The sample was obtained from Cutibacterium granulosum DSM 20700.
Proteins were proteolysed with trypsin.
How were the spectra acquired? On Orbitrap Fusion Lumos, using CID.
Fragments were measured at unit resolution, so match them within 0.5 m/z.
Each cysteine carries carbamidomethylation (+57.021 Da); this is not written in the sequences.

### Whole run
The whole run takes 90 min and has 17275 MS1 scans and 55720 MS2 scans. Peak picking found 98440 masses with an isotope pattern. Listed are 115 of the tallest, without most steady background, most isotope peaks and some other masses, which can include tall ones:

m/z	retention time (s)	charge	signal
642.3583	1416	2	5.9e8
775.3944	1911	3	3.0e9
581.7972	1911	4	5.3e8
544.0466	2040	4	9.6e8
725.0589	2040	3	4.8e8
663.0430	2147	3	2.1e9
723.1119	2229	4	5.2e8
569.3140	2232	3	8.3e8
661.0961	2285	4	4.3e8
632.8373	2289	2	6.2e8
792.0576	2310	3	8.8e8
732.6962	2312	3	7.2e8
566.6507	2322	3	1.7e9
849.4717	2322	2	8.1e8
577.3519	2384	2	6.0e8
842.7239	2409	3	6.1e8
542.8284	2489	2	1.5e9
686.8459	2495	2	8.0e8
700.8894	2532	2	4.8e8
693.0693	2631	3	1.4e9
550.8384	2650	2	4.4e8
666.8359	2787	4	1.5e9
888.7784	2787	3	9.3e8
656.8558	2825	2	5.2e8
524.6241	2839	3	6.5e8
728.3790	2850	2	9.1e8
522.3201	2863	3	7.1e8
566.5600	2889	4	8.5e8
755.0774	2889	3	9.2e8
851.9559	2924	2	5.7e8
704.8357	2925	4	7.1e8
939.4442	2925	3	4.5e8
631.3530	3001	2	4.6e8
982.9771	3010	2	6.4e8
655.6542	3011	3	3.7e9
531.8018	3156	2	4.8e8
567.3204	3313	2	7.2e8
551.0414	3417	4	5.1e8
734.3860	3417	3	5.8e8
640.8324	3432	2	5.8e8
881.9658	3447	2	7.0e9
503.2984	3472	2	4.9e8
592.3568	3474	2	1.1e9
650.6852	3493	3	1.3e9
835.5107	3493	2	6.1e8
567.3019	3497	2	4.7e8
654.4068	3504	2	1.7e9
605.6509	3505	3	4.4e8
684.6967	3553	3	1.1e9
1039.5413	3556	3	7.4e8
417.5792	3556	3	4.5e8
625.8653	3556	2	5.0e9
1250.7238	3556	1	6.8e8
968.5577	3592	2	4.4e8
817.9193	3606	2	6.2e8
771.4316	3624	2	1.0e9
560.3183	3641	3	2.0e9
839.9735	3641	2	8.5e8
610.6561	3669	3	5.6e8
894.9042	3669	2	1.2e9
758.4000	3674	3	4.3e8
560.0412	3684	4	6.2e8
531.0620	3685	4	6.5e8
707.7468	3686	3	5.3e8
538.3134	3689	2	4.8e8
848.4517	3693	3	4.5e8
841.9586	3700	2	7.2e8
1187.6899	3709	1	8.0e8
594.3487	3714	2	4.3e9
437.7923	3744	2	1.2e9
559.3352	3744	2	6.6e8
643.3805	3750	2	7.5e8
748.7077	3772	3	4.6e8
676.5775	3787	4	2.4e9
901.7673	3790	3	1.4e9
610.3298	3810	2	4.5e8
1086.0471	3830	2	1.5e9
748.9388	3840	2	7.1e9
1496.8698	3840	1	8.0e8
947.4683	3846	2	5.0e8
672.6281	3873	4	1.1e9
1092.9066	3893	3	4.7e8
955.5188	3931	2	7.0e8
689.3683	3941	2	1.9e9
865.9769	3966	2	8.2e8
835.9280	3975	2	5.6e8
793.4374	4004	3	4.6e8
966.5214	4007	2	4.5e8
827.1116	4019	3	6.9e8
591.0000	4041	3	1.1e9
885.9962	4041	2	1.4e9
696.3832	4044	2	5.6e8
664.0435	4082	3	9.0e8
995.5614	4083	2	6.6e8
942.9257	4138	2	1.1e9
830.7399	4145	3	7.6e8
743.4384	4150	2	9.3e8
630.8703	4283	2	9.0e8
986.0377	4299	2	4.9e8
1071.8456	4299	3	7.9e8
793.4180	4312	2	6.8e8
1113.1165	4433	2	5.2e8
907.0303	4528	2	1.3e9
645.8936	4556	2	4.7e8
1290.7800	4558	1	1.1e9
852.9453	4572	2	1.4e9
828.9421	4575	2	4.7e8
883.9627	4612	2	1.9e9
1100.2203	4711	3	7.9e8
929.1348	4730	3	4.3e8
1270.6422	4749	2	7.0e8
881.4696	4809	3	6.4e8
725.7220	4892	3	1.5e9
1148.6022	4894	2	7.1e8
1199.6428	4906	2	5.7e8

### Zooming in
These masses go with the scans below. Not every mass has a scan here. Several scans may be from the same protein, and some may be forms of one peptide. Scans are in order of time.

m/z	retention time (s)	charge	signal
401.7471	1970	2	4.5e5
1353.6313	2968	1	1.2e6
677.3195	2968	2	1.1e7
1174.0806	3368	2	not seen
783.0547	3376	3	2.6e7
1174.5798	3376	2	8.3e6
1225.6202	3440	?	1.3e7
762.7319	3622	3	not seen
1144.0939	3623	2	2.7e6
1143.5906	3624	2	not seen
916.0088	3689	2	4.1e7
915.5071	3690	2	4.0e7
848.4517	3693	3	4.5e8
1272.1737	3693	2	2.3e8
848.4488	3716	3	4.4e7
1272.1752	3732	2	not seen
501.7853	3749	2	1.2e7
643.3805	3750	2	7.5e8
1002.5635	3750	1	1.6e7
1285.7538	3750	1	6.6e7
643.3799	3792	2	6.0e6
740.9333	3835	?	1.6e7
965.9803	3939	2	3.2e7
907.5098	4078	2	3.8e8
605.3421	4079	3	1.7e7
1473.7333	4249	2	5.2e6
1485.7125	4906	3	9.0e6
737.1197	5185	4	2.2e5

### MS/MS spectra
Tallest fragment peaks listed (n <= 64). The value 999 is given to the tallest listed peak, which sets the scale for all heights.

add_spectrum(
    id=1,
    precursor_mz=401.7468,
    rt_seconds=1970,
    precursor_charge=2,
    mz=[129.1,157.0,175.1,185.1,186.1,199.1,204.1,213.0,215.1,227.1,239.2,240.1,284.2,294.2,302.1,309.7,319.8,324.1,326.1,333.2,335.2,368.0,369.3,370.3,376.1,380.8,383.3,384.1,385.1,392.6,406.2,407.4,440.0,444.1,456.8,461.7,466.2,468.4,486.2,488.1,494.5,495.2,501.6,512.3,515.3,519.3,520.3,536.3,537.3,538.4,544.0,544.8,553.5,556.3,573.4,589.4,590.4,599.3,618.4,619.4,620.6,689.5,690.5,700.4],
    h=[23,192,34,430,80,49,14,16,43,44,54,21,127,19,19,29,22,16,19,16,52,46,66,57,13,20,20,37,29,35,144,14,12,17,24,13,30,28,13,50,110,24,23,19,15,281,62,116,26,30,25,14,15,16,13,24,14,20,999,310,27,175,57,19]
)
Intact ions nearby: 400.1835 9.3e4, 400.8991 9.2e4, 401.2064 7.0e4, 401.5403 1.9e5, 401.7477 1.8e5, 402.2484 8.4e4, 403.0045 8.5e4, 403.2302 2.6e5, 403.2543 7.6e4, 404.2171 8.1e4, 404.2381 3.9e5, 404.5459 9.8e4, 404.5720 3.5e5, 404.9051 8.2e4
Best match: IAVIAMGK (0.85) or LAVIAMGK (0.15)
Fragment ions (top candidate):
618.4  y6
185.1  b2
619.4  y6 iso1
519.3  y5
157.0  a2
689.5  y7
406.2  y4
284.2  b3
369.3  a4
520.3  y5 iso1
690.5  y7 iso1
335.2  y3
309.7  y6(2+)
468.4  b5
129.1  y1-18
599.3  b6
407.4  y4 iso1

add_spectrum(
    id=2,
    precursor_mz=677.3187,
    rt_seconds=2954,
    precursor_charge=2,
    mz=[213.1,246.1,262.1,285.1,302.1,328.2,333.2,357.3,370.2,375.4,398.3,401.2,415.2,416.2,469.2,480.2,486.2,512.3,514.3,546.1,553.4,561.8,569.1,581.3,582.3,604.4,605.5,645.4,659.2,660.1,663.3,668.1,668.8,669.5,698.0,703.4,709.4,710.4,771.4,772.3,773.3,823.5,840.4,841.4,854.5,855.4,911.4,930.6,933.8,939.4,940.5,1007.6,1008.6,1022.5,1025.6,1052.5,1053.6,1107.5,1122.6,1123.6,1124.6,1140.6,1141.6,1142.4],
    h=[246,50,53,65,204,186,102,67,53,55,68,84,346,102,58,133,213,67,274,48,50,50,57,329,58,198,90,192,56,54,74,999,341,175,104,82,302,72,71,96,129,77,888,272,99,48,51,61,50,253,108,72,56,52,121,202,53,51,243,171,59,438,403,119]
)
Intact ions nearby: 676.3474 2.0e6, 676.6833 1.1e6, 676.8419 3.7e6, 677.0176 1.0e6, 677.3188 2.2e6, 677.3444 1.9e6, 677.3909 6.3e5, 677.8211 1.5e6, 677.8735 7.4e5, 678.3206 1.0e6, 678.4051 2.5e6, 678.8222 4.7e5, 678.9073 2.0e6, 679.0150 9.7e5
Best match: WDLVMQTM[Oxidation]ASR (0.99)
Fragment ions:
668.1  parent-18(2+)
840.4  y7
415.2  b3
581.3  y5
709.4  y6
514.3  b4
841.4  y7 iso1
939.4  y8
486.2  a4
302.1  b2
1052.5  y9
645.4  b5
480.2  y4
773.3  b6
940.5  y8 iso1
333.2  y3
416.2  b3 iso1
710.4  y6 iso1
285.1  b2-17
582.3  y5 iso1
1053.6  y9 iso1
262.1  y2

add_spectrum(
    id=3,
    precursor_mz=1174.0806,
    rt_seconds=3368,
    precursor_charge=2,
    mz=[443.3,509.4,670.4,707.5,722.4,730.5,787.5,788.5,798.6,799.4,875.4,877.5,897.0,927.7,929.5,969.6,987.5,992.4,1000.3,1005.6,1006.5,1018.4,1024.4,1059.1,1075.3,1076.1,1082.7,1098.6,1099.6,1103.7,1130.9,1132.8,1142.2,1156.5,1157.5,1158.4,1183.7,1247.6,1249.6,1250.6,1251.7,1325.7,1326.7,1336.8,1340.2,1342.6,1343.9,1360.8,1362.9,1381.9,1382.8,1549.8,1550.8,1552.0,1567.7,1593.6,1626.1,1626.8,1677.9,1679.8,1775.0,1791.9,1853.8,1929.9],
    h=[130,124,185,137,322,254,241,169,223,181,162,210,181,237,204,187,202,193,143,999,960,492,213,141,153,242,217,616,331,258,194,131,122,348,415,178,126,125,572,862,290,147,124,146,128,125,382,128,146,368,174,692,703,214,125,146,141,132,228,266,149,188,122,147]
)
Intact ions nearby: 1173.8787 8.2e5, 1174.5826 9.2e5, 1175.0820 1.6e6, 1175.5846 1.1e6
Best match: VVDEINKGNEPFPGEAFLDEK (0.90)
Fragment ions:
1005.6  y9
1550.8  y14 iso1
1549.8  y14
1098.6  b10
1249.6  y11
1099.6  b10 iso1
722.4  y6
1679.8  b16-17
1677.9  y15
798.6  b7
987.5  y9-18
1791.9  y16
969.6  b9
670.4  b6
1075.3  y19(2+)
1325.7  b12-17
443.3  b4
1360.8  y12-18
1342.6  b12
1326.7  b12-17 iso1

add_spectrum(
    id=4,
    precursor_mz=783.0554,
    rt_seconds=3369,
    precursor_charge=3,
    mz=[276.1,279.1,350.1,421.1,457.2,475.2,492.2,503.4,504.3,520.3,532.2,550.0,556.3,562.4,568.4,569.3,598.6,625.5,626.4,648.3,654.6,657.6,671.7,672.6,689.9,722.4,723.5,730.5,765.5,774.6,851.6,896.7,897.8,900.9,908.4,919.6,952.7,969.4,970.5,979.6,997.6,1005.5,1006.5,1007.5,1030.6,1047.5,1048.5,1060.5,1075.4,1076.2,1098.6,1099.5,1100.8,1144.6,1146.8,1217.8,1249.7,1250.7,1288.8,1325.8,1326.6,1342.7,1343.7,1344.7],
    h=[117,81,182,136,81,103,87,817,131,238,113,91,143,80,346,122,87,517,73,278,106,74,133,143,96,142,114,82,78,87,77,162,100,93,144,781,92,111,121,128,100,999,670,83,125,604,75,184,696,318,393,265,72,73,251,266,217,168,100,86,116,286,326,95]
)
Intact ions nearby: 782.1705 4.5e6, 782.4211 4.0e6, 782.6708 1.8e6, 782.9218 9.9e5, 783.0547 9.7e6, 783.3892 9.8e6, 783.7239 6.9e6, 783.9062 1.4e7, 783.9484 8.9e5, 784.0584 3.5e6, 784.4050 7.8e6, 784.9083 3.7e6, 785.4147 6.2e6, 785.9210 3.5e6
The same neutral mass as scan 3, at another charge and at about the same time. The peaks in common include scan 3's b9, b10, b12, y6, y9, y11 and y19(2+).
Best match: VVDEINKGNEPFPGEAFLDEK (0.99)
Fragment ions:
1005.5  y9
503.4  y9(2+)
1075.4  y19(2+)
1006.5  y9 iso1
625.5  y11(2+)
1098.6  b10
1342.7  b12
1099.5  b10 iso1
1249.7  y11
1250.7  y11 iso1
896.7  y16(2+)
908.4  y8
556.3  b5
722.4  y6
504.3  y4
276.1  y2
969.4  b9
689.9  y12(2+)
550.0  b10(2+)
598.6  b11(2+)
851.6  y7

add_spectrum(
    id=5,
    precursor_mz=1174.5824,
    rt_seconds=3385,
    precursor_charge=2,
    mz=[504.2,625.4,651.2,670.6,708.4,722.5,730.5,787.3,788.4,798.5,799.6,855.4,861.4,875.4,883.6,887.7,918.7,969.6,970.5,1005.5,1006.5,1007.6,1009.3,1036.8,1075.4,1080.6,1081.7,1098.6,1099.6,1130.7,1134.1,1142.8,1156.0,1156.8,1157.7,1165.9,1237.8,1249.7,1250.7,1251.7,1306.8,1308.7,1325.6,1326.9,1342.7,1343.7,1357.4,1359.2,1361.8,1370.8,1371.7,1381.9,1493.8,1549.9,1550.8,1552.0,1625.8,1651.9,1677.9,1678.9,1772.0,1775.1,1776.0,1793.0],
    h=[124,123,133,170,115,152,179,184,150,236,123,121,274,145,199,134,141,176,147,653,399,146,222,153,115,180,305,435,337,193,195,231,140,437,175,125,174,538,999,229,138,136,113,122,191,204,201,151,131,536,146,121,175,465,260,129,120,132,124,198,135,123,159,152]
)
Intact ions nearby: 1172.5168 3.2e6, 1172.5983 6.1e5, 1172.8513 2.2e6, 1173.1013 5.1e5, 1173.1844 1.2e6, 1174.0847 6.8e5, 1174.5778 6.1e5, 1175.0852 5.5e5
Best match: VVDEINKGNEPFPGEAFLDEK isolated at M+1 (0.98)
Fragment ions:
1005.5  y9
1249.7  y11
1549.9  y14
1098.6  b10
1006.5  y9 iso1
1099.6  b10 iso1
1081.7  b10-17
1550.8  y14 iso1
798.5  b7
1678.9  b16-18
1342.7  b12
1080.6  b10-18
969.6  b9
722.5  y6
504.2  y4
1677.9  y15
625.4  y11(2+)
799.6  b7 iso1
855.4  b8
1625.8  b15
1075.4  y19(2+)

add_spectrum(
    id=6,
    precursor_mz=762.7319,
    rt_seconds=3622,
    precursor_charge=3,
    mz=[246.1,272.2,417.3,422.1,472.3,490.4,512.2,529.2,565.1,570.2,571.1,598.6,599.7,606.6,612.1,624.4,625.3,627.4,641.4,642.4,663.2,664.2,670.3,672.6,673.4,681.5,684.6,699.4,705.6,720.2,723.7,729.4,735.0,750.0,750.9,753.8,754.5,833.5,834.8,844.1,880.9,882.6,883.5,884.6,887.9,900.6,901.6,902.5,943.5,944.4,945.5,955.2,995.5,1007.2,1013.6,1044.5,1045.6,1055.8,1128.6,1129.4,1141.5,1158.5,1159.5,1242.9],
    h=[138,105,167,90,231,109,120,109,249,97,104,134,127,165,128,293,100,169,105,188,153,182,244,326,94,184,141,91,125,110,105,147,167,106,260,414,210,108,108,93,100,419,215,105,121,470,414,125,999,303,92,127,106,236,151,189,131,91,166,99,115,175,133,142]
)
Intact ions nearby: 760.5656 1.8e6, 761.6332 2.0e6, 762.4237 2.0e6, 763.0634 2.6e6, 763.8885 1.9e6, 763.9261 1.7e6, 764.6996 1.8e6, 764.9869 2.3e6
Best match: NLKGVELFNLNTPDQLEDAR (0.90)
Fragment ions:
943.5  y8
672.6  b12(2+)
944.4  y8 iso1
624.4  b6-17
565.1  b10(2+)
472.3  y4-18 or y8(2+)
754.5  b7
1044.5  y9
1158.5  y10
1128.6  b10
1242.9  b11
246.1  y2
1159.5  y10 iso1
1045.6  y9 iso1
887.9  y15(2+)
833.5  b15-18(2+)
641.4  b6
625.3  b6-17 iso1

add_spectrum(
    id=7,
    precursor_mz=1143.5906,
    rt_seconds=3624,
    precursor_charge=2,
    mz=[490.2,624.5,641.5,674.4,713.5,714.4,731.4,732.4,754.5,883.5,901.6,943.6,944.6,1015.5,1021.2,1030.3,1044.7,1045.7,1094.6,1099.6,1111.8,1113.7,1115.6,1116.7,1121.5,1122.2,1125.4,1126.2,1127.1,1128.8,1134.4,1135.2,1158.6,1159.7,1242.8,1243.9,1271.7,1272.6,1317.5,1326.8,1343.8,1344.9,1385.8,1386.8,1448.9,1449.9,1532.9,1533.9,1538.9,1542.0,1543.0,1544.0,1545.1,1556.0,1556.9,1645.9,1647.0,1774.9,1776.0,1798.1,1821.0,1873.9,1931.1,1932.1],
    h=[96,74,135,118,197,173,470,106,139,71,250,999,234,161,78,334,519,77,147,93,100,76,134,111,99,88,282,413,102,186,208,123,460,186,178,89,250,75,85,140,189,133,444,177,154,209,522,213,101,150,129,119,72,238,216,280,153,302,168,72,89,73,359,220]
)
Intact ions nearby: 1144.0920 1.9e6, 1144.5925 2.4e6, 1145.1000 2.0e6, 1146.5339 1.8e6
The same neutral mass as scan 6, in a different charge state and at about the same time. Shared peaks include that scan's b6, b7, b10, b11, y8, y9 and y10.
Best match: NLKGVELFNLNTPDQLEDAR (0.99)
Fragment ions:
943.6  y8
1532.9  y13
1044.7  y9
731.4  y6
1158.6  y10
1385.8  y12
1931.1  y17
1030.3  y18(2+)
1774.9  y15
1645.9  y14
1271.7  y11
901.6  b8
1556.0  b14
944.6  y8 iso1
1932.1  y17 iso1
1556.9  b14 iso1
1533.9  y13 iso1
713.5  y6-18
1343.8  b12
1159.7  y10 iso1
1128.8  b10
1242.8  b11
1386.8  y12 iso1
1776.0  y15 iso1
1015.5  b9
1647.0  y14 iso1
1326.8  b12-17
754.5  b7
641.5  b6
1344.9  b12 iso1
732.4  y6 iso1
1538.9  b14-17
1111.8  b10-17
490.2  y4
1243.9  b11 iso1
1045.7  y9 iso1
1272.6  y11 iso1
624.5  b6-17
1873.9  y16
883.5  b8-18

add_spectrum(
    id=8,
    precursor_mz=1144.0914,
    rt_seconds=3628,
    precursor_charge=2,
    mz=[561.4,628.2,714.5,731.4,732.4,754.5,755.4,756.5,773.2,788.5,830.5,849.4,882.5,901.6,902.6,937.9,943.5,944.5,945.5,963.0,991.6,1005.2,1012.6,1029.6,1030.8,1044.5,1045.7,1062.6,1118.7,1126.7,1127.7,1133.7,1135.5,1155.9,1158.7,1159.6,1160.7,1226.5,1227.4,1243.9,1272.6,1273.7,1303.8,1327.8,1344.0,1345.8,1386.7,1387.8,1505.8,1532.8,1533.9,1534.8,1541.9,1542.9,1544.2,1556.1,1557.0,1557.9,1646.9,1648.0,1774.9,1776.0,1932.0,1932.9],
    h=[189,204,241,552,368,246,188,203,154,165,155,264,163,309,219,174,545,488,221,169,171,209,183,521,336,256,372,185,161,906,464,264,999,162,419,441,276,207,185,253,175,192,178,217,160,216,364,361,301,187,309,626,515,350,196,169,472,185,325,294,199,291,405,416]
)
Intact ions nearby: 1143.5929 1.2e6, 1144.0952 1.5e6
Compared with scan 6, this peptide measures about 0.99 Da heavier. Recurring here: scan 6's b7, y8 and y9.
Best match: NLKGVELFNLN[Deamidated]TPDQLEDAR (0.80) or NLKGVELFNLNTPDQ[Deamidated]LEDAR (0.05)
Fragment ions (top candidate):
1135.5  parent-18(2+)
731.4  y6
943.5  y8
1557.0  b14
1159.6  y10
1932.9  y17 iso1
1932.0  y17
1386.7  y12
1387.8  y12 iso1
1646.9  y14
901.6  b8
1533.9  y13
1648.0  y14 iso1
1776.0  y15
1160.7  y10 iso1
1044.5  y9
754.5  b7
714.5  y6-17
902.6  b8 iso1
1327.8  b12-17
1557.9  b14 iso1
1272.6  y11

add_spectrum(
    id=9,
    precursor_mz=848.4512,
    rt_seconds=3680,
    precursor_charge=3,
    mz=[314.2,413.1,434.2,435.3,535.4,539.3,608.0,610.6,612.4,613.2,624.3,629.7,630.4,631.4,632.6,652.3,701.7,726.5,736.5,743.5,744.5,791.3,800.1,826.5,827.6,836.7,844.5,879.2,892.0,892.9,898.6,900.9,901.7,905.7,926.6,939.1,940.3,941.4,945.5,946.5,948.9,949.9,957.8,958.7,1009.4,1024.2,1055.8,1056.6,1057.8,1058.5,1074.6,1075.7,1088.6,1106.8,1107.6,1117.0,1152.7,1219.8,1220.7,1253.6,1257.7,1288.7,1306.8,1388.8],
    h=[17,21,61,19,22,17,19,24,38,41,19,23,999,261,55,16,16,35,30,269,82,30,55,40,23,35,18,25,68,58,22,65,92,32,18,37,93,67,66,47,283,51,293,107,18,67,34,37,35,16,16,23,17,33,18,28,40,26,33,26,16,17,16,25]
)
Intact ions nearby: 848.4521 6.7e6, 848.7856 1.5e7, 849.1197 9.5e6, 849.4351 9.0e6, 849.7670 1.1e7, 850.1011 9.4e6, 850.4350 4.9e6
Best match: SLAAHLTPDTVISYETTLPVGTTR (0.90)
Fragment ions:
630.4  y6
957.8  b18(2+)
743.5  y7
631.4  y6 iso1
744.5  y7 iso1
945.5  y9
900.9  b17(2+)
434.2  y4
800.1  b15(2+)
946.5  y9 iso1
826.5  y8-18
612.4  y6-18
1056.6  y10-18
1055.8  b20(2+)
827.6  y8-18 iso1
435.3  y4 iso1
1306.8  b13

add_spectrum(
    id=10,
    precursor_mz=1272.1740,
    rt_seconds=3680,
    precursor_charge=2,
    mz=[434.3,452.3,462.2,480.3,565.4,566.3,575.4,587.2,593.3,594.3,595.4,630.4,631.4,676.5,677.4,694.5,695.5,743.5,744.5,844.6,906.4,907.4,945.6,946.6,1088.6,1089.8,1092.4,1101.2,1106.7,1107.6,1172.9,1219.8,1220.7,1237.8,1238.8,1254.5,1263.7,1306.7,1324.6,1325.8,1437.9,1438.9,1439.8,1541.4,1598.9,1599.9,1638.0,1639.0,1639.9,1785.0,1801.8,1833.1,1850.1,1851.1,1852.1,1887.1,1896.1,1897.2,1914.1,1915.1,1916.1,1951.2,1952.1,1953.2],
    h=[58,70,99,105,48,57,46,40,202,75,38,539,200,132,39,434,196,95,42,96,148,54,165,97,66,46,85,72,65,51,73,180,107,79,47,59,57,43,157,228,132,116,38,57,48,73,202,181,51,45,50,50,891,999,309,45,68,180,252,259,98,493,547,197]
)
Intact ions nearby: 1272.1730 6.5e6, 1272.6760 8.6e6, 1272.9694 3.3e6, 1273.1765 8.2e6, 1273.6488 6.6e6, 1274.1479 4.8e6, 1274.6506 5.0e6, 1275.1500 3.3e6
The same neutral mass as scan 9, at another charge and at about the same time. Recurring here: that scan's y4, y6, y7 and y9.
Best match: SLAAHLTPDTVISYETTLPVGTTR (0.99)
Fragment ions:
1851.1  y17 iso1
1850.1  y17
1952.1  y18 iso1
630.4  y6
1951.2  y18
694.5  b7
1915.1  b18 iso1
1914.1  b18
593.3  b6
1638.0  y15
631.4  y6 iso1
695.5  b7 iso1
1639.0  y15 iso1
1219.8  b12
945.6  y9
1324.6  y12
906.4  b9
1437.9  y13
676.5  b7-18
1438.9  y13 iso1
480.3  b5
462.2  b5-18
946.6  y9 iso1
844.6  y8
743.5  y7
1092.4  y20-18(2+)
1237.8  y11
594.3  b6 iso1
1101.2  y20(2+)
452.3  a5
1896.1  b18-18
1088.6  b11-18
1106.7  b11
434.3  y4
907.4  b9 iso1
1107.6  b11 iso1
1833.1  y17-17
1598.9  b15
565.4  a6
1238.8  y11 iso1
575.4  b6-18
1089.8  b11-18 iso1
744.5  y7 iso1
677.4  b7-18 iso1

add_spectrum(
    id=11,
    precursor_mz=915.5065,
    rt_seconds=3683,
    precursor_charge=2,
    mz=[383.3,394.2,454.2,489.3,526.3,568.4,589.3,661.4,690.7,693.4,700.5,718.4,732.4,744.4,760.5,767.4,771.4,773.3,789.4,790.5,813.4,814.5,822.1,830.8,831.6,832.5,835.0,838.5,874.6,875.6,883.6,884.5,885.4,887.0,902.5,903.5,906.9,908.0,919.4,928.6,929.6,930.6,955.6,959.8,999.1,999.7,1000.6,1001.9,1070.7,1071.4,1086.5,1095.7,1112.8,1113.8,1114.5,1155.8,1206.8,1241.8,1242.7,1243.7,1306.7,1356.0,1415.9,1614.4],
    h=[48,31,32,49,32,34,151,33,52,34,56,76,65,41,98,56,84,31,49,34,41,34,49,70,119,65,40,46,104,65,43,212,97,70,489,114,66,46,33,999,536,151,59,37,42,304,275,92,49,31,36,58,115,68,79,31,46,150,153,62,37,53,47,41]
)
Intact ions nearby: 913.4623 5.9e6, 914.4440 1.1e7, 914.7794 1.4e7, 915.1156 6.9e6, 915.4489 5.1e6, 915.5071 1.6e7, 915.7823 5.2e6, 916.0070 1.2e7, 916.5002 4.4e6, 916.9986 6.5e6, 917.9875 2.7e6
Best match: GITGM[Oxidation]IELAPAGTLTGIAK (0.99)
Fragment ions:
928.6  y10
929.6  y10 iso1
902.5  b9
999.7  y11
884.5  b9-18
589.3  b6
1241.8  y13
831.6  y9 or b8
1112.8  y12
903.5  b9 iso1
874.6  a9
760.5  y8
885.4  b9-18 iso1
718.4  b7
1113.8  y12 iso1
1095.7  y12-17
700.5  b7-18
1070.7  b11
489.3  y5

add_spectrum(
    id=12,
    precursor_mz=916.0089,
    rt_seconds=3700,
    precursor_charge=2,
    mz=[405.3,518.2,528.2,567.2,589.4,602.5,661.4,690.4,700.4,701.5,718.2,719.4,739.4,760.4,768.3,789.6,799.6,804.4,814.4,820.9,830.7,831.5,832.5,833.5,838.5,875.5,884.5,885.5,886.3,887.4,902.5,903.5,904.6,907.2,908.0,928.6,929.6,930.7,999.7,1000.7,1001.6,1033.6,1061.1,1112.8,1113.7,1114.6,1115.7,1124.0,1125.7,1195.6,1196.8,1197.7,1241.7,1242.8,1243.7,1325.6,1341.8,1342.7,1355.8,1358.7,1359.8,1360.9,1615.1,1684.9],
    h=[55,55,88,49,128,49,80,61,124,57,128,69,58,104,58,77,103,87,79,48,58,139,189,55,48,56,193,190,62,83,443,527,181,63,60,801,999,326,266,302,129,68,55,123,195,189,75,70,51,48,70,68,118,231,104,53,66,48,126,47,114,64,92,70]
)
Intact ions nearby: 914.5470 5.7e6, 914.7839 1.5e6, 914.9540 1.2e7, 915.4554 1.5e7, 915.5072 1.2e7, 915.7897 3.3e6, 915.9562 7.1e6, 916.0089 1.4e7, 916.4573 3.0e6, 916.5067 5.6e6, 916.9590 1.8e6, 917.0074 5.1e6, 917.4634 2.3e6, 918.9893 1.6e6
Best match: GITGM[Oxidation]IELAPAGTLTGIAK isolated at M+1 (0.99)
Fragment ions:
928.6  y10
902.5  b9
999.7  y11
884.5  b9-18
831.5  b8 or y9
589.4  b6
718.2  b7
700.4  b7-18
1112.8  y12
1241.7  y13
760.4  y8
887.4  y18(2+)
719.4  b7 iso1
1341.8  b14
690.4  a7
830.7  y17(2+)
701.5  b7-18 iso1
602.5  y6
1342.7  b14 iso1

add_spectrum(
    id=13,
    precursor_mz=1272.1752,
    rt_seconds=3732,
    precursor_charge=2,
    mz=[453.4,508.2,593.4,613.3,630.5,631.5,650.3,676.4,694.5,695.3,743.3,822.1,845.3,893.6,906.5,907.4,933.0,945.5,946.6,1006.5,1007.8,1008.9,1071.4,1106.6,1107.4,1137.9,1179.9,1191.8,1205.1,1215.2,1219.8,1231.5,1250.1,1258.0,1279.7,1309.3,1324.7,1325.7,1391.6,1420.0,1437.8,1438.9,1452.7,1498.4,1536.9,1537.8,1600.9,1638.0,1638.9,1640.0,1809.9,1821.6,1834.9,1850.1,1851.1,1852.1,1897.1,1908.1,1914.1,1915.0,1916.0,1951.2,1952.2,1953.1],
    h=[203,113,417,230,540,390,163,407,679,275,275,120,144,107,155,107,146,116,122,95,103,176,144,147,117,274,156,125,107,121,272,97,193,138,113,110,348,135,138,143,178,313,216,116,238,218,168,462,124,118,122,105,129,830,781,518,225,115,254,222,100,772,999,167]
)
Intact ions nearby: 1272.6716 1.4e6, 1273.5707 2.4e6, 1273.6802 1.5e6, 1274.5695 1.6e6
The same precursor as scan 10. Shared peaks include scan 10's b18, y6, y9, y12, y13, y15, y17 and y18.
Best match: SLAAHLTPDTVISYETTLPVGTTR (0.90)
Fragment ions:
1952.2  y18 iso1
1850.1  y17
1851.1  y17 iso1
1951.2  y18
694.5  b7
630.5  y6
1638.0  y15
593.4  b6
676.4  b7-18
1324.7  y12
695.3  b7 iso1
1219.8  b12
1914.1  b18
1536.9  y14
1915.0  b18 iso1
1537.8  y14 iso1
1437.8  y13
906.5  b9
1106.6  b11
1325.7  y12 iso1
1638.9  y15 iso1
1107.4  b11 iso1
945.5  y9
907.4  b9 iso1
1007.8  b10

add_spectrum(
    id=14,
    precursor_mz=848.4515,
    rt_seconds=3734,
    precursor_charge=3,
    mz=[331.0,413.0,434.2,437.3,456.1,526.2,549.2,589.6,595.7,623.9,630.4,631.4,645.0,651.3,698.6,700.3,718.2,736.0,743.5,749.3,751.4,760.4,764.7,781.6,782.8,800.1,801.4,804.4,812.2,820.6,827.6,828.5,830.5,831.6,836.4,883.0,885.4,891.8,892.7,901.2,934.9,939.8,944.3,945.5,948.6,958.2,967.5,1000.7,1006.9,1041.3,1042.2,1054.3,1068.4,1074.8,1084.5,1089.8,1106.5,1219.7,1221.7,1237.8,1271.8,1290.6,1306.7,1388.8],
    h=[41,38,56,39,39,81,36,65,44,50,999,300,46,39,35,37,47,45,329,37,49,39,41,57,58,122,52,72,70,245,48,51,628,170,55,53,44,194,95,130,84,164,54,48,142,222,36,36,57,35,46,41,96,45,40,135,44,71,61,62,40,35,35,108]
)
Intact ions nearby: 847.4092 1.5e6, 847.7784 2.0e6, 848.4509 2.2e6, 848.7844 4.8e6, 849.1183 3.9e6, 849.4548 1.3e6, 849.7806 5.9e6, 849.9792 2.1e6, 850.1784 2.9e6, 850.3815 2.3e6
The same neutral mass as scan 10, in a different charge state. Shared peaks include scan 10's b11, y4, y6, y7 and y11.
Best match: SLAAHLTPDTVISYETTLPVGTTR (0.90)
Fragment ions:
630.4  y6
743.5  y7
631.4  y6 iso1
948.6  b18-18(2+)
901.2  b17(2+)
800.1  b15(2+)
1237.8  y11
434.2  y4
827.6  y8-17
1106.5  b11
1306.7  b13

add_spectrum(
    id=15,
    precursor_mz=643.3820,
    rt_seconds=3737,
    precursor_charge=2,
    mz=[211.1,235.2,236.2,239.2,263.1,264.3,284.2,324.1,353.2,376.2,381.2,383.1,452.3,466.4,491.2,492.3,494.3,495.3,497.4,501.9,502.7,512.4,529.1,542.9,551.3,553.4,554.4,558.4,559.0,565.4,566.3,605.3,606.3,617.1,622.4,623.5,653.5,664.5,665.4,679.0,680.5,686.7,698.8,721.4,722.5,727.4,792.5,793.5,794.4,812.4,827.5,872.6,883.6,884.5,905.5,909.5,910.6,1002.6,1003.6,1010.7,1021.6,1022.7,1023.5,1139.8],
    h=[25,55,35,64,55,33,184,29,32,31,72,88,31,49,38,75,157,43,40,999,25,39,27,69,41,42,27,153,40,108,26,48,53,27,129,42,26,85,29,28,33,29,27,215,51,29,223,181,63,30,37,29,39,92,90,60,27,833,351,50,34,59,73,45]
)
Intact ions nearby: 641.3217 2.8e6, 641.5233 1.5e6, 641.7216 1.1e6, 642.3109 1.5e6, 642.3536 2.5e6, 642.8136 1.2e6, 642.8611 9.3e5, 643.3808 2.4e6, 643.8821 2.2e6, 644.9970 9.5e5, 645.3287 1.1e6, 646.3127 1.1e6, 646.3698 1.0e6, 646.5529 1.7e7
Best match: IGLPLAVQFAEK (0.99)
Fragment ions:
501.9  y9(2+)
1002.6  y9
1003.6  y9 iso1
792.5  y7 or b8
721.4  y6
284.2  b3
494.3  y4 or b5
558.4  y10(2+)
622.4  y5
565.4  b6
905.5  y8
664.5  b7
381.2  b4
722.5  y6 iso1
1010.7  b10
466.4  a5
605.3  y5-17
1139.8  b11
623.5  y5 iso1
353.2  a4
665.4  b7 iso1
566.3  b6 iso1

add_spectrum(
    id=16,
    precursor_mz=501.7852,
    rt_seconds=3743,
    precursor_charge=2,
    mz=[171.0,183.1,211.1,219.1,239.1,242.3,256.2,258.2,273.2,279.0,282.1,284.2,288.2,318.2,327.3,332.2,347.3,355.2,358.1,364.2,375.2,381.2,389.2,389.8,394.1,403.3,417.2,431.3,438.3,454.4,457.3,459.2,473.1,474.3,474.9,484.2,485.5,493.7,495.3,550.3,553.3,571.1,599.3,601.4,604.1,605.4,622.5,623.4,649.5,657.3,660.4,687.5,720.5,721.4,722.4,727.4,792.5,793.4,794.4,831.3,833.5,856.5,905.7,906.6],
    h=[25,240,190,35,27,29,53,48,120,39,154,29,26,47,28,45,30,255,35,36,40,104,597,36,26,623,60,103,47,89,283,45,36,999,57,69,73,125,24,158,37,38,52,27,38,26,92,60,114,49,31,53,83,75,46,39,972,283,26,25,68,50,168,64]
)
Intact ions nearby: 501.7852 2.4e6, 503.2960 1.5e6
Compared with scan 15, the neutral mass is about 283.19 Da lighter. The two peak together, so the shorter may have broken off the longer in the ion source. Recurring here: that scan's y5 and y8. Moved by the same mass: scan 15's b6 to 282.1 (b3 here), b7 to 381.2 (b4 here), b10 to 727.4 (b7 here), b11 to 856.5 (b8 here).
Best match: PLAVQFAEK (0.99)
Fragment ions:
792.5  y7
793.4  y7 iso1
183.1  a2
211.1  b2
905.7  y8
282.1  b3
381.2  b4
622.5  y5
906.6  y8 iso1
856.5  b8
258.2  y2-18
727.4  b7
347.3  y3
605.4  y5-17

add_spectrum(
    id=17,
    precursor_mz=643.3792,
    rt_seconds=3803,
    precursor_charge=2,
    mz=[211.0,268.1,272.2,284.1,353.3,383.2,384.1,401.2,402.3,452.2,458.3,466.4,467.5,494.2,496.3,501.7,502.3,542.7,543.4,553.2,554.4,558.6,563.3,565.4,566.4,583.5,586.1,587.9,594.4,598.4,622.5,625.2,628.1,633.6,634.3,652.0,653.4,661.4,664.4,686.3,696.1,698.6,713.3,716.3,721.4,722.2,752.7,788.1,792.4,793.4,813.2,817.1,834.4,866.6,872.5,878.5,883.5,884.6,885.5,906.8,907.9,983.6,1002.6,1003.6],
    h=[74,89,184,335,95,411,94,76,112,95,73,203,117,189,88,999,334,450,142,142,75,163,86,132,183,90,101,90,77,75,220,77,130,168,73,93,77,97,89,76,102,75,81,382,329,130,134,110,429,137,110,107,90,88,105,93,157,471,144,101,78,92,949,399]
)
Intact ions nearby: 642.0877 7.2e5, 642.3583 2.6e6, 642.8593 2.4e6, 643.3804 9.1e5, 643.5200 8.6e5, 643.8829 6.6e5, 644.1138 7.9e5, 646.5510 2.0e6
Same precursor as scan 15. The peaks in common include that scan's b3, b6, b7, y5, y6, y9, y9(2+) and y10(2+).
Best match: IGLPLAVQFAEK (0.99)
Fragment ions:
501.7  y9(2+)
1002.6  y9
792.4  y7
1003.6  y9 iso1
284.1  b3
721.4  y6
622.5  y5
466.4  a5
494.2  y4 or b5
558.6  y10(2+)
793.4  y7 iso1
565.4  b6
722.2  y6 iso1
353.3  a4
664.4  b7
634.3  parent-18(2+)

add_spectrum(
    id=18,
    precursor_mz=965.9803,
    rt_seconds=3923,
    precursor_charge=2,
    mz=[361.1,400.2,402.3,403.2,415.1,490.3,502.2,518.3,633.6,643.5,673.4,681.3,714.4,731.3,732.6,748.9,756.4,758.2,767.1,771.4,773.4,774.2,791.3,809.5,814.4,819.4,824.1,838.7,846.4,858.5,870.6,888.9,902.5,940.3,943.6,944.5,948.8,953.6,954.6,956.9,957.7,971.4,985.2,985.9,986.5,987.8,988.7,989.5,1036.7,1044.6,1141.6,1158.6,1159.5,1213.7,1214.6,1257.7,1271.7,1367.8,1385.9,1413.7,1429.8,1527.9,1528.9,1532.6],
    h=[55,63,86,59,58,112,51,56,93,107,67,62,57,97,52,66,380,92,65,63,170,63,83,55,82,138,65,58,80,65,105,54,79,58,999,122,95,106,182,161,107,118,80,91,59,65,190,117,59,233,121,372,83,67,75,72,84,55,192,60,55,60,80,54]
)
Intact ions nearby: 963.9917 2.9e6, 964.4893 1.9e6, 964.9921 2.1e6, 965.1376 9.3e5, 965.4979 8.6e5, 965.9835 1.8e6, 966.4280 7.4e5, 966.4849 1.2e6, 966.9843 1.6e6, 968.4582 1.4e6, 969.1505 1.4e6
Relative to scan 7, this peptide measures about 355.22 Da lighter. Shared peaks include that scan's y4, y6, y8, y9, y10, y11, y12 and y13. Shifted by that mass: scan 7's b10 to 773.4 (b7 here), b12 to 988.7 (b9 here).
Best match: GVELFNLNTPDQLEDAR (0.99)
Fragment ions:
943.6  y8
756.4  b7-17
1158.6  y10
1044.6  y9
1385.9  y12
988.7  b9
773.4  b7
956.9  parent-18(2+)
944.5  y8 iso1
1141.6  y10-17
971.4  b9-17
989.5  b9 iso1
490.3  y4
643.5  b6-17
870.6  b8-17
731.3  y6
1271.7  y11
1159.5  y10 iso1
846.4  y7
767.1  y13(2+)
1413.7  a13
714.4  y6-17
518.3  a5
1367.8  y12-18
361.1  y3
1532.6  y13

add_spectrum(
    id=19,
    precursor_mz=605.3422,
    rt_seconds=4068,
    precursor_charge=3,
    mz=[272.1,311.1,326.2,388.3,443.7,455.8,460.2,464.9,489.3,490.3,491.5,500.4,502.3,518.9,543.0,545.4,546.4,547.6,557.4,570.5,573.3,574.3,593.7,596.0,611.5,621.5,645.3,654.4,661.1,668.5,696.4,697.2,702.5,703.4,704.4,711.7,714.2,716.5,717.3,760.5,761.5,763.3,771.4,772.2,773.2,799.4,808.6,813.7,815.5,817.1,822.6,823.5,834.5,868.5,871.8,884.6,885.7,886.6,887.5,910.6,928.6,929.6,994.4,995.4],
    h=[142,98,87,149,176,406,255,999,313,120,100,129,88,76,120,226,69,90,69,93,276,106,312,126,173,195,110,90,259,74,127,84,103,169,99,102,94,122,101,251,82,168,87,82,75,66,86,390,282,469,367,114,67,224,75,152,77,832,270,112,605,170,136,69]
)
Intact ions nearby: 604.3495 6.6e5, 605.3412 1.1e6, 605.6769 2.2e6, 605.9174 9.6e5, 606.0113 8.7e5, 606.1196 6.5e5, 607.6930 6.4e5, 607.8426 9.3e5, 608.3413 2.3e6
Against scan 11, the neutral mass is about 15.99 Da lighter. Recurring here: that scan's y5, y8 and y10. Moved by the same mass: that scan's b6 to 573.3, b7 to 702.5, b9 to 886.6.
Best match: GITGMIELAPAGTLTGIAK (0.99)
Fragment ions:
464.9  y10(2+)
886.6  b9
928.6  y10
455.8  y10-18(2+)
813.7  y17-18(2+)
822.6  y17(2+)
489.3  y5
815.5  b8
573.3  b6
887.5  b9 iso1
460.2  b5
760.5  y8
621.5  y13(2+)
443.7  b9(2+)
929.6  y10 iso1
703.4  y7
388.3  y4
272.1  b3
500.4  y11(2+)
490.3  y5 iso1
574.3  b6 iso1
702.5  b7
704.4  y7 iso1
654.4  b14-18(2+)
761.5  y8 iso1
518.9  b11-18(2+)
834.5  b18(2+)
799.4  b17(2+)

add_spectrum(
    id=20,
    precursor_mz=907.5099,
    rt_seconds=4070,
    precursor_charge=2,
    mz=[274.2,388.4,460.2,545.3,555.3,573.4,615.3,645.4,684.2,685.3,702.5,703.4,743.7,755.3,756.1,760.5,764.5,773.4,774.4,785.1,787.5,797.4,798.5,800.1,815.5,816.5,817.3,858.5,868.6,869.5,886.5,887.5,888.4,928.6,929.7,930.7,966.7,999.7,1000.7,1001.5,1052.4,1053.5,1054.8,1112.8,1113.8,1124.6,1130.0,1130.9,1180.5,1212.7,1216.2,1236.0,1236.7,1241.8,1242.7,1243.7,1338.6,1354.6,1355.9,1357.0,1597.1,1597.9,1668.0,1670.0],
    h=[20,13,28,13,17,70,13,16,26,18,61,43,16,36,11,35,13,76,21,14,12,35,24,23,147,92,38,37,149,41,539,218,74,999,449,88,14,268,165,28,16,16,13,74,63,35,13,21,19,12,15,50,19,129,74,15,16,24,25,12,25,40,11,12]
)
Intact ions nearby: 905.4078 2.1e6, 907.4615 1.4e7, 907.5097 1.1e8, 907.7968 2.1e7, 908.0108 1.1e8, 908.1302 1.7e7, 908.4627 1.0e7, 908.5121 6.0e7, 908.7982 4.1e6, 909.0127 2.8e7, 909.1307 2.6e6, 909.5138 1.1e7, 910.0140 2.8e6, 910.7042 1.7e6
Same neutral mass as scan 19, at another charge and at about the same time. The peaks in common include that scan's b5, b6, b7, b8, b9, y8 and y10.
Best match: GITGMIELAPAGTLTGIAK (0.99)
Fragment ions:
928.6  y10
886.5  b9
929.7  y10 iso1
999.7  y11
887.5  b9 iso1
1000.7  y11 iso1
868.6  b9-18
815.5  b8
1241.8  y13
816.5  b8 iso1
1112.8  y12
1242.7  y13 iso1
573.4  b6
1113.8  y12 iso1
702.5  b7
858.5  a9
797.4  b8-18
760.5  y8
460.2  b5
1597.1  b17
1212.7  b13
1668.0  b18

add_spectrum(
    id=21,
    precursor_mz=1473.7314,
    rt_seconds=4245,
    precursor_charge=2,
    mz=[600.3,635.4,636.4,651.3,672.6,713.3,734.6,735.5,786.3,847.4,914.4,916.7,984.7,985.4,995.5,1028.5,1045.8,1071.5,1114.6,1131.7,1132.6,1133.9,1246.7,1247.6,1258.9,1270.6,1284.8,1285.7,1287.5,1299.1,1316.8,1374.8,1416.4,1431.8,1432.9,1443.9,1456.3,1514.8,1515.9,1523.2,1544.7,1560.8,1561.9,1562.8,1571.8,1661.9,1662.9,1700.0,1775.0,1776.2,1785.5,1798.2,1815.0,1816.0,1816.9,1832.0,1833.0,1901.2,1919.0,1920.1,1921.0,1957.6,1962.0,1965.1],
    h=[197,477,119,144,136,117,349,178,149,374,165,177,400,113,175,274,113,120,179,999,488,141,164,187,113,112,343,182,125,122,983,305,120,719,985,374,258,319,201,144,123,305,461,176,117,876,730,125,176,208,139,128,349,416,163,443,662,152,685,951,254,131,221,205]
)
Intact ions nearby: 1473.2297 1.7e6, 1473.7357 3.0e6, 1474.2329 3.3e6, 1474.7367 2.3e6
Best match: WKPMIEEISGLTEGQDFHLVFSPER isolated at M+1 (0.98)
Fragment ions:
1131.7  y9
1920.1  y17 iso1
1661.9  y14
1662.9  y14 iso1
1431.8  y12
1919.0  y17
1132.6  y9 iso1
635.4  y5
1832.0  y16
1816.0  b16 iso1
984.7  y8
847.4  y7
734.6  y6
1815.0  b16
1284.8  b11
1514.8  b13
1374.8  y11
1560.8  y13
1962.0  b17
1776.2  y15 iso1
1515.9  b13 iso1
1285.7  b11 iso1
1114.6  b9
735.5  y6 iso1
916.7  y16(2+)
1775.0  y15
914.4  b7
1246.7  y10
1700.0  b15
636.4  y5 iso1
1571.8  b14
1258.9  y22-18(2+)

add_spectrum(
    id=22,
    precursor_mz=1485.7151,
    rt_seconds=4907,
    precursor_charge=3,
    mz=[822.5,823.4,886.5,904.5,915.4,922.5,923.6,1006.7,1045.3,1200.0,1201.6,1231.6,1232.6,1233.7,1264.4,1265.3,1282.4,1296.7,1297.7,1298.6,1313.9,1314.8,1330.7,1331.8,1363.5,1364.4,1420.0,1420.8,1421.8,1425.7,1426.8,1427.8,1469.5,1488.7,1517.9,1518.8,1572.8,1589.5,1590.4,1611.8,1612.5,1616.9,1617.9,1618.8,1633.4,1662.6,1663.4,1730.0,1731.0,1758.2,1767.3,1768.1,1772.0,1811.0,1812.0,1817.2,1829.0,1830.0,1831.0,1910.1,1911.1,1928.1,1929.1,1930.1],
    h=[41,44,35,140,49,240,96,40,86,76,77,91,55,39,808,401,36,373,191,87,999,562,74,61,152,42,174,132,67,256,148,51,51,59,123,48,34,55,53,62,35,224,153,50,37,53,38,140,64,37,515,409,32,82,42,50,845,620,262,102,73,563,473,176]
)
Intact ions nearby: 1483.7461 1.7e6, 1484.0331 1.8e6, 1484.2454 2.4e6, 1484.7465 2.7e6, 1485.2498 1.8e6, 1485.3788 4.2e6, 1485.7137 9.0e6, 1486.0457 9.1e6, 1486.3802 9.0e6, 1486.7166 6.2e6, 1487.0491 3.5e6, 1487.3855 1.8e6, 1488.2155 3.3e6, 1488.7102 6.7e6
Best match: ATTDYAEAVPQADAIVLVVPLFVNDETWEPDFDWMDAATK isolated at M+1 (0.55) or ATTDYAEAVPQADAIVLVVPLFVN[Deamidated]DETWEPDFDWMDAATK (0.30)
Fragment ions (top candidate):
1313.9  y22(2+)
1829.0  b18
1264.4  y21(2+)
1830.0  b18 iso1
1928.1  b19
1767.3  y31(2+)
1929.1  b19 iso1
1296.7  y11
1425.7  y12
922.5  b9
1616.9  b16
1297.7  y11 iso1
1420.0  y24(2+)
1617.9  b16 iso1
1363.5  y23(2+)
1426.8  y12 iso1
904.5  b9-18
1730.0  b17
1517.9  b15
1910.1  b19-18 or b34(2+)
923.6  b9 iso1
1811.0  b18-18
1201.6  b12-17
1731.0  b17 iso1
1611.8  y13
1469.5  y25(2+)
1518.8  b15 iso1
823.4  b8
822.5  y7

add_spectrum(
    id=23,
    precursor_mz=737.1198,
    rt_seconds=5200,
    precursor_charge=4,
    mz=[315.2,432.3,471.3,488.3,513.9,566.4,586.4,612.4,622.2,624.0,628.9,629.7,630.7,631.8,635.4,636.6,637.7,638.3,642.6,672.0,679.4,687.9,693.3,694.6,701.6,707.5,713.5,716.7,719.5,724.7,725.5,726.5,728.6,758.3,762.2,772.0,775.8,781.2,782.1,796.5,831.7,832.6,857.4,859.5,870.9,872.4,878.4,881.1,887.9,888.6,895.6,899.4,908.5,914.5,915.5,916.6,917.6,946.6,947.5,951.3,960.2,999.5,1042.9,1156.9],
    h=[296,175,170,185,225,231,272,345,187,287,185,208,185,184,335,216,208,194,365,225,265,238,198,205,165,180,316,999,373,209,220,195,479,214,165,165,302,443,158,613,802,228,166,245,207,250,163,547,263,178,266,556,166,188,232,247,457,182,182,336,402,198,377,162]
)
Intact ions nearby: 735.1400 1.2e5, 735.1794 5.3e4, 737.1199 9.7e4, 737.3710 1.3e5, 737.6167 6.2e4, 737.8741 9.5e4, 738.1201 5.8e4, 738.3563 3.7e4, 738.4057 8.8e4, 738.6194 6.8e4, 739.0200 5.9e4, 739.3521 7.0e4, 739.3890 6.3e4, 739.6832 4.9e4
Best match: WKPMIEEISGLTEGQDFHLVFSPER (0.99)
Fragment ions:
716.7  y12(2+)
831.7  y14(2+)
781.2  y13(2+)
960.2  y17(2+)
635.4  y5
315.2  b2
624.0  y10(2+)
887.9  y15(2+)
916.6  y16(2+)
687.9  y11(2+)
566.4  y9(2+)
693.3  b12(2+)
638.3  b5-18
914.5  b7
488.3  y4
471.3  y4-17

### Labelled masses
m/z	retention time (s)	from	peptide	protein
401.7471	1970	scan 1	IAVIAMGK	Nucleotide sugar dehydrogenase (U1GK67)
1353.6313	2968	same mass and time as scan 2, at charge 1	WDLVMQTM[Oxidation]ASR	[acyl-carrier-protein] S-malonyltransferase (A0A9X5LT60)
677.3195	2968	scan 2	WDLVMQTM[Oxidation]ASR	[acyl-carrier-protein] S-malonyltransferase (A0A9X5LT60)
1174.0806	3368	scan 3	VVDEINKGNEPFPGEAFLDEK	Nucleotide sugar dehydrogenase (U1GK67)
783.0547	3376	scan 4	VVDEINKGNEPFPGEAFLDEK	Nucleotide sugar dehydrogenase (U1GK67)
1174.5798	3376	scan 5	VVDEINKGNEPFPGEAFLDEK isolated at M+1	Nucleotide sugar dehydrogenase (U1GK67)
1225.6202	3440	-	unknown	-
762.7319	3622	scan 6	NLKGVELFNLNTPDQLEDAR	[acyl-carrier-protein] S-malonyltransferase (A0A9X5LT60)
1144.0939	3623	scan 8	NLKGVELFNLN[Deamidated]TPDQLEDAR (uncertain)	[acyl-carrier-protein] S-malonyltransferase (A0A9X5LT60)
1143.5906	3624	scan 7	NLKGVELFNLNTPDQLEDAR	[acyl-carrier-protein] S-malonyltransferase (A0A9X5LT60)
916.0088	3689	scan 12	GITGM[Oxidation]IELAPAGTLTGIAK isolated at M+1	[acyl-carrier-protein] S-malonyltransferase (A0A9X5LT60)
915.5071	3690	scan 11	GITGM[Oxidation]IELAPAGTLTGIAK	[acyl-carrier-protein] S-malonyltransferase (A0A9X5LT60)
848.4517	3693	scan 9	SLAAHLTPDTVISYETTLPVGTTR	Nucleotide sugar dehydrogenase (U1GK67)
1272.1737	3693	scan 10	SLAAHLTPDTVISYETTLPVGTTR	Nucleotide sugar dehydrogenase (U1GK67)
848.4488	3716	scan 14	SLAAHLTPDTVISYETTLPVGTTR	Nucleotide sugar dehydrogenase (U1GK67)
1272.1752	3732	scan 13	SLAAHLTPDTVISYETTLPVGTTR	Nucleotide sugar dehydrogenase (U1GK67)
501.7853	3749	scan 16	PLAVQFAEK	Nucleotide sugar dehydrogenase (U1GK67)
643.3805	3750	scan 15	IGLPLAVQFAEK	Nucleotide sugar dehydrogenase (U1GK67)
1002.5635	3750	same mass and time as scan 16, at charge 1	PLAVQFAEK	Nucleotide sugar dehydrogenase (U1GK67)
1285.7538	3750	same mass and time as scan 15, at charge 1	IGLPLAVQFAEK	Nucleotide sugar dehydrogenase (U1GK67)
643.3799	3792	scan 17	IGLPLAVQFAEK	Nucleotide sugar dehydrogenase (U1GK67)
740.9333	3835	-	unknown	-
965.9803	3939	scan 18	GVELFNLNTPDQLEDAR	[acyl-carrier-protein] S-malonyltransferase (A0A9X5LT60)
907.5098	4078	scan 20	GITGMIELAPAGTLTGIAK	[acyl-carrier-protein] S-malonyltransferase (A0A9X5LT60)
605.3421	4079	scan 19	GITGMIELAPAGTLTGIAK	[acyl-carrier-protein] S-malonyltransferase (A0A9X5LT60)
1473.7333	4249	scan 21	WKPMIEEISGLTEGQDFHLVFSPER isolated at M+1	Nucleotide sugar dehydrogenase (U1GK67)
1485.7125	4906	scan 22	ATTDYAEAVPQADAIVLVVPLFVNDETWEPDFDWMDAATK isolated at M+1 (uncertain)	Nucleotide sugar dehydrogenase (U1GK67)
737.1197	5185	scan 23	WKPMIEEISGLTEGQDFHLVFSPER	Nucleotide sugar dehydrogenase (U1GK67)

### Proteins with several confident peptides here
- Scans 1, 3, 4, 5, 9, 10, 13, 14, 15, 16, 17, 21, 22 and 23: 7 peptides of Nucleotide sugar dehydrogenase (H641_03702, U1GK67). These scans cover residues 3-22, 35-55, 67-130 and 133-157 of its 433 residues.
- Scans 2, 6, 7, 8, 11, 12, 18, 19 and 20: 4 peptides of [acyl-carrier-protein] S-malonyltransferase (L860_07730, A0A9X5LT60). These scans cover residues 229-258 and 260-279 of its 293 residues.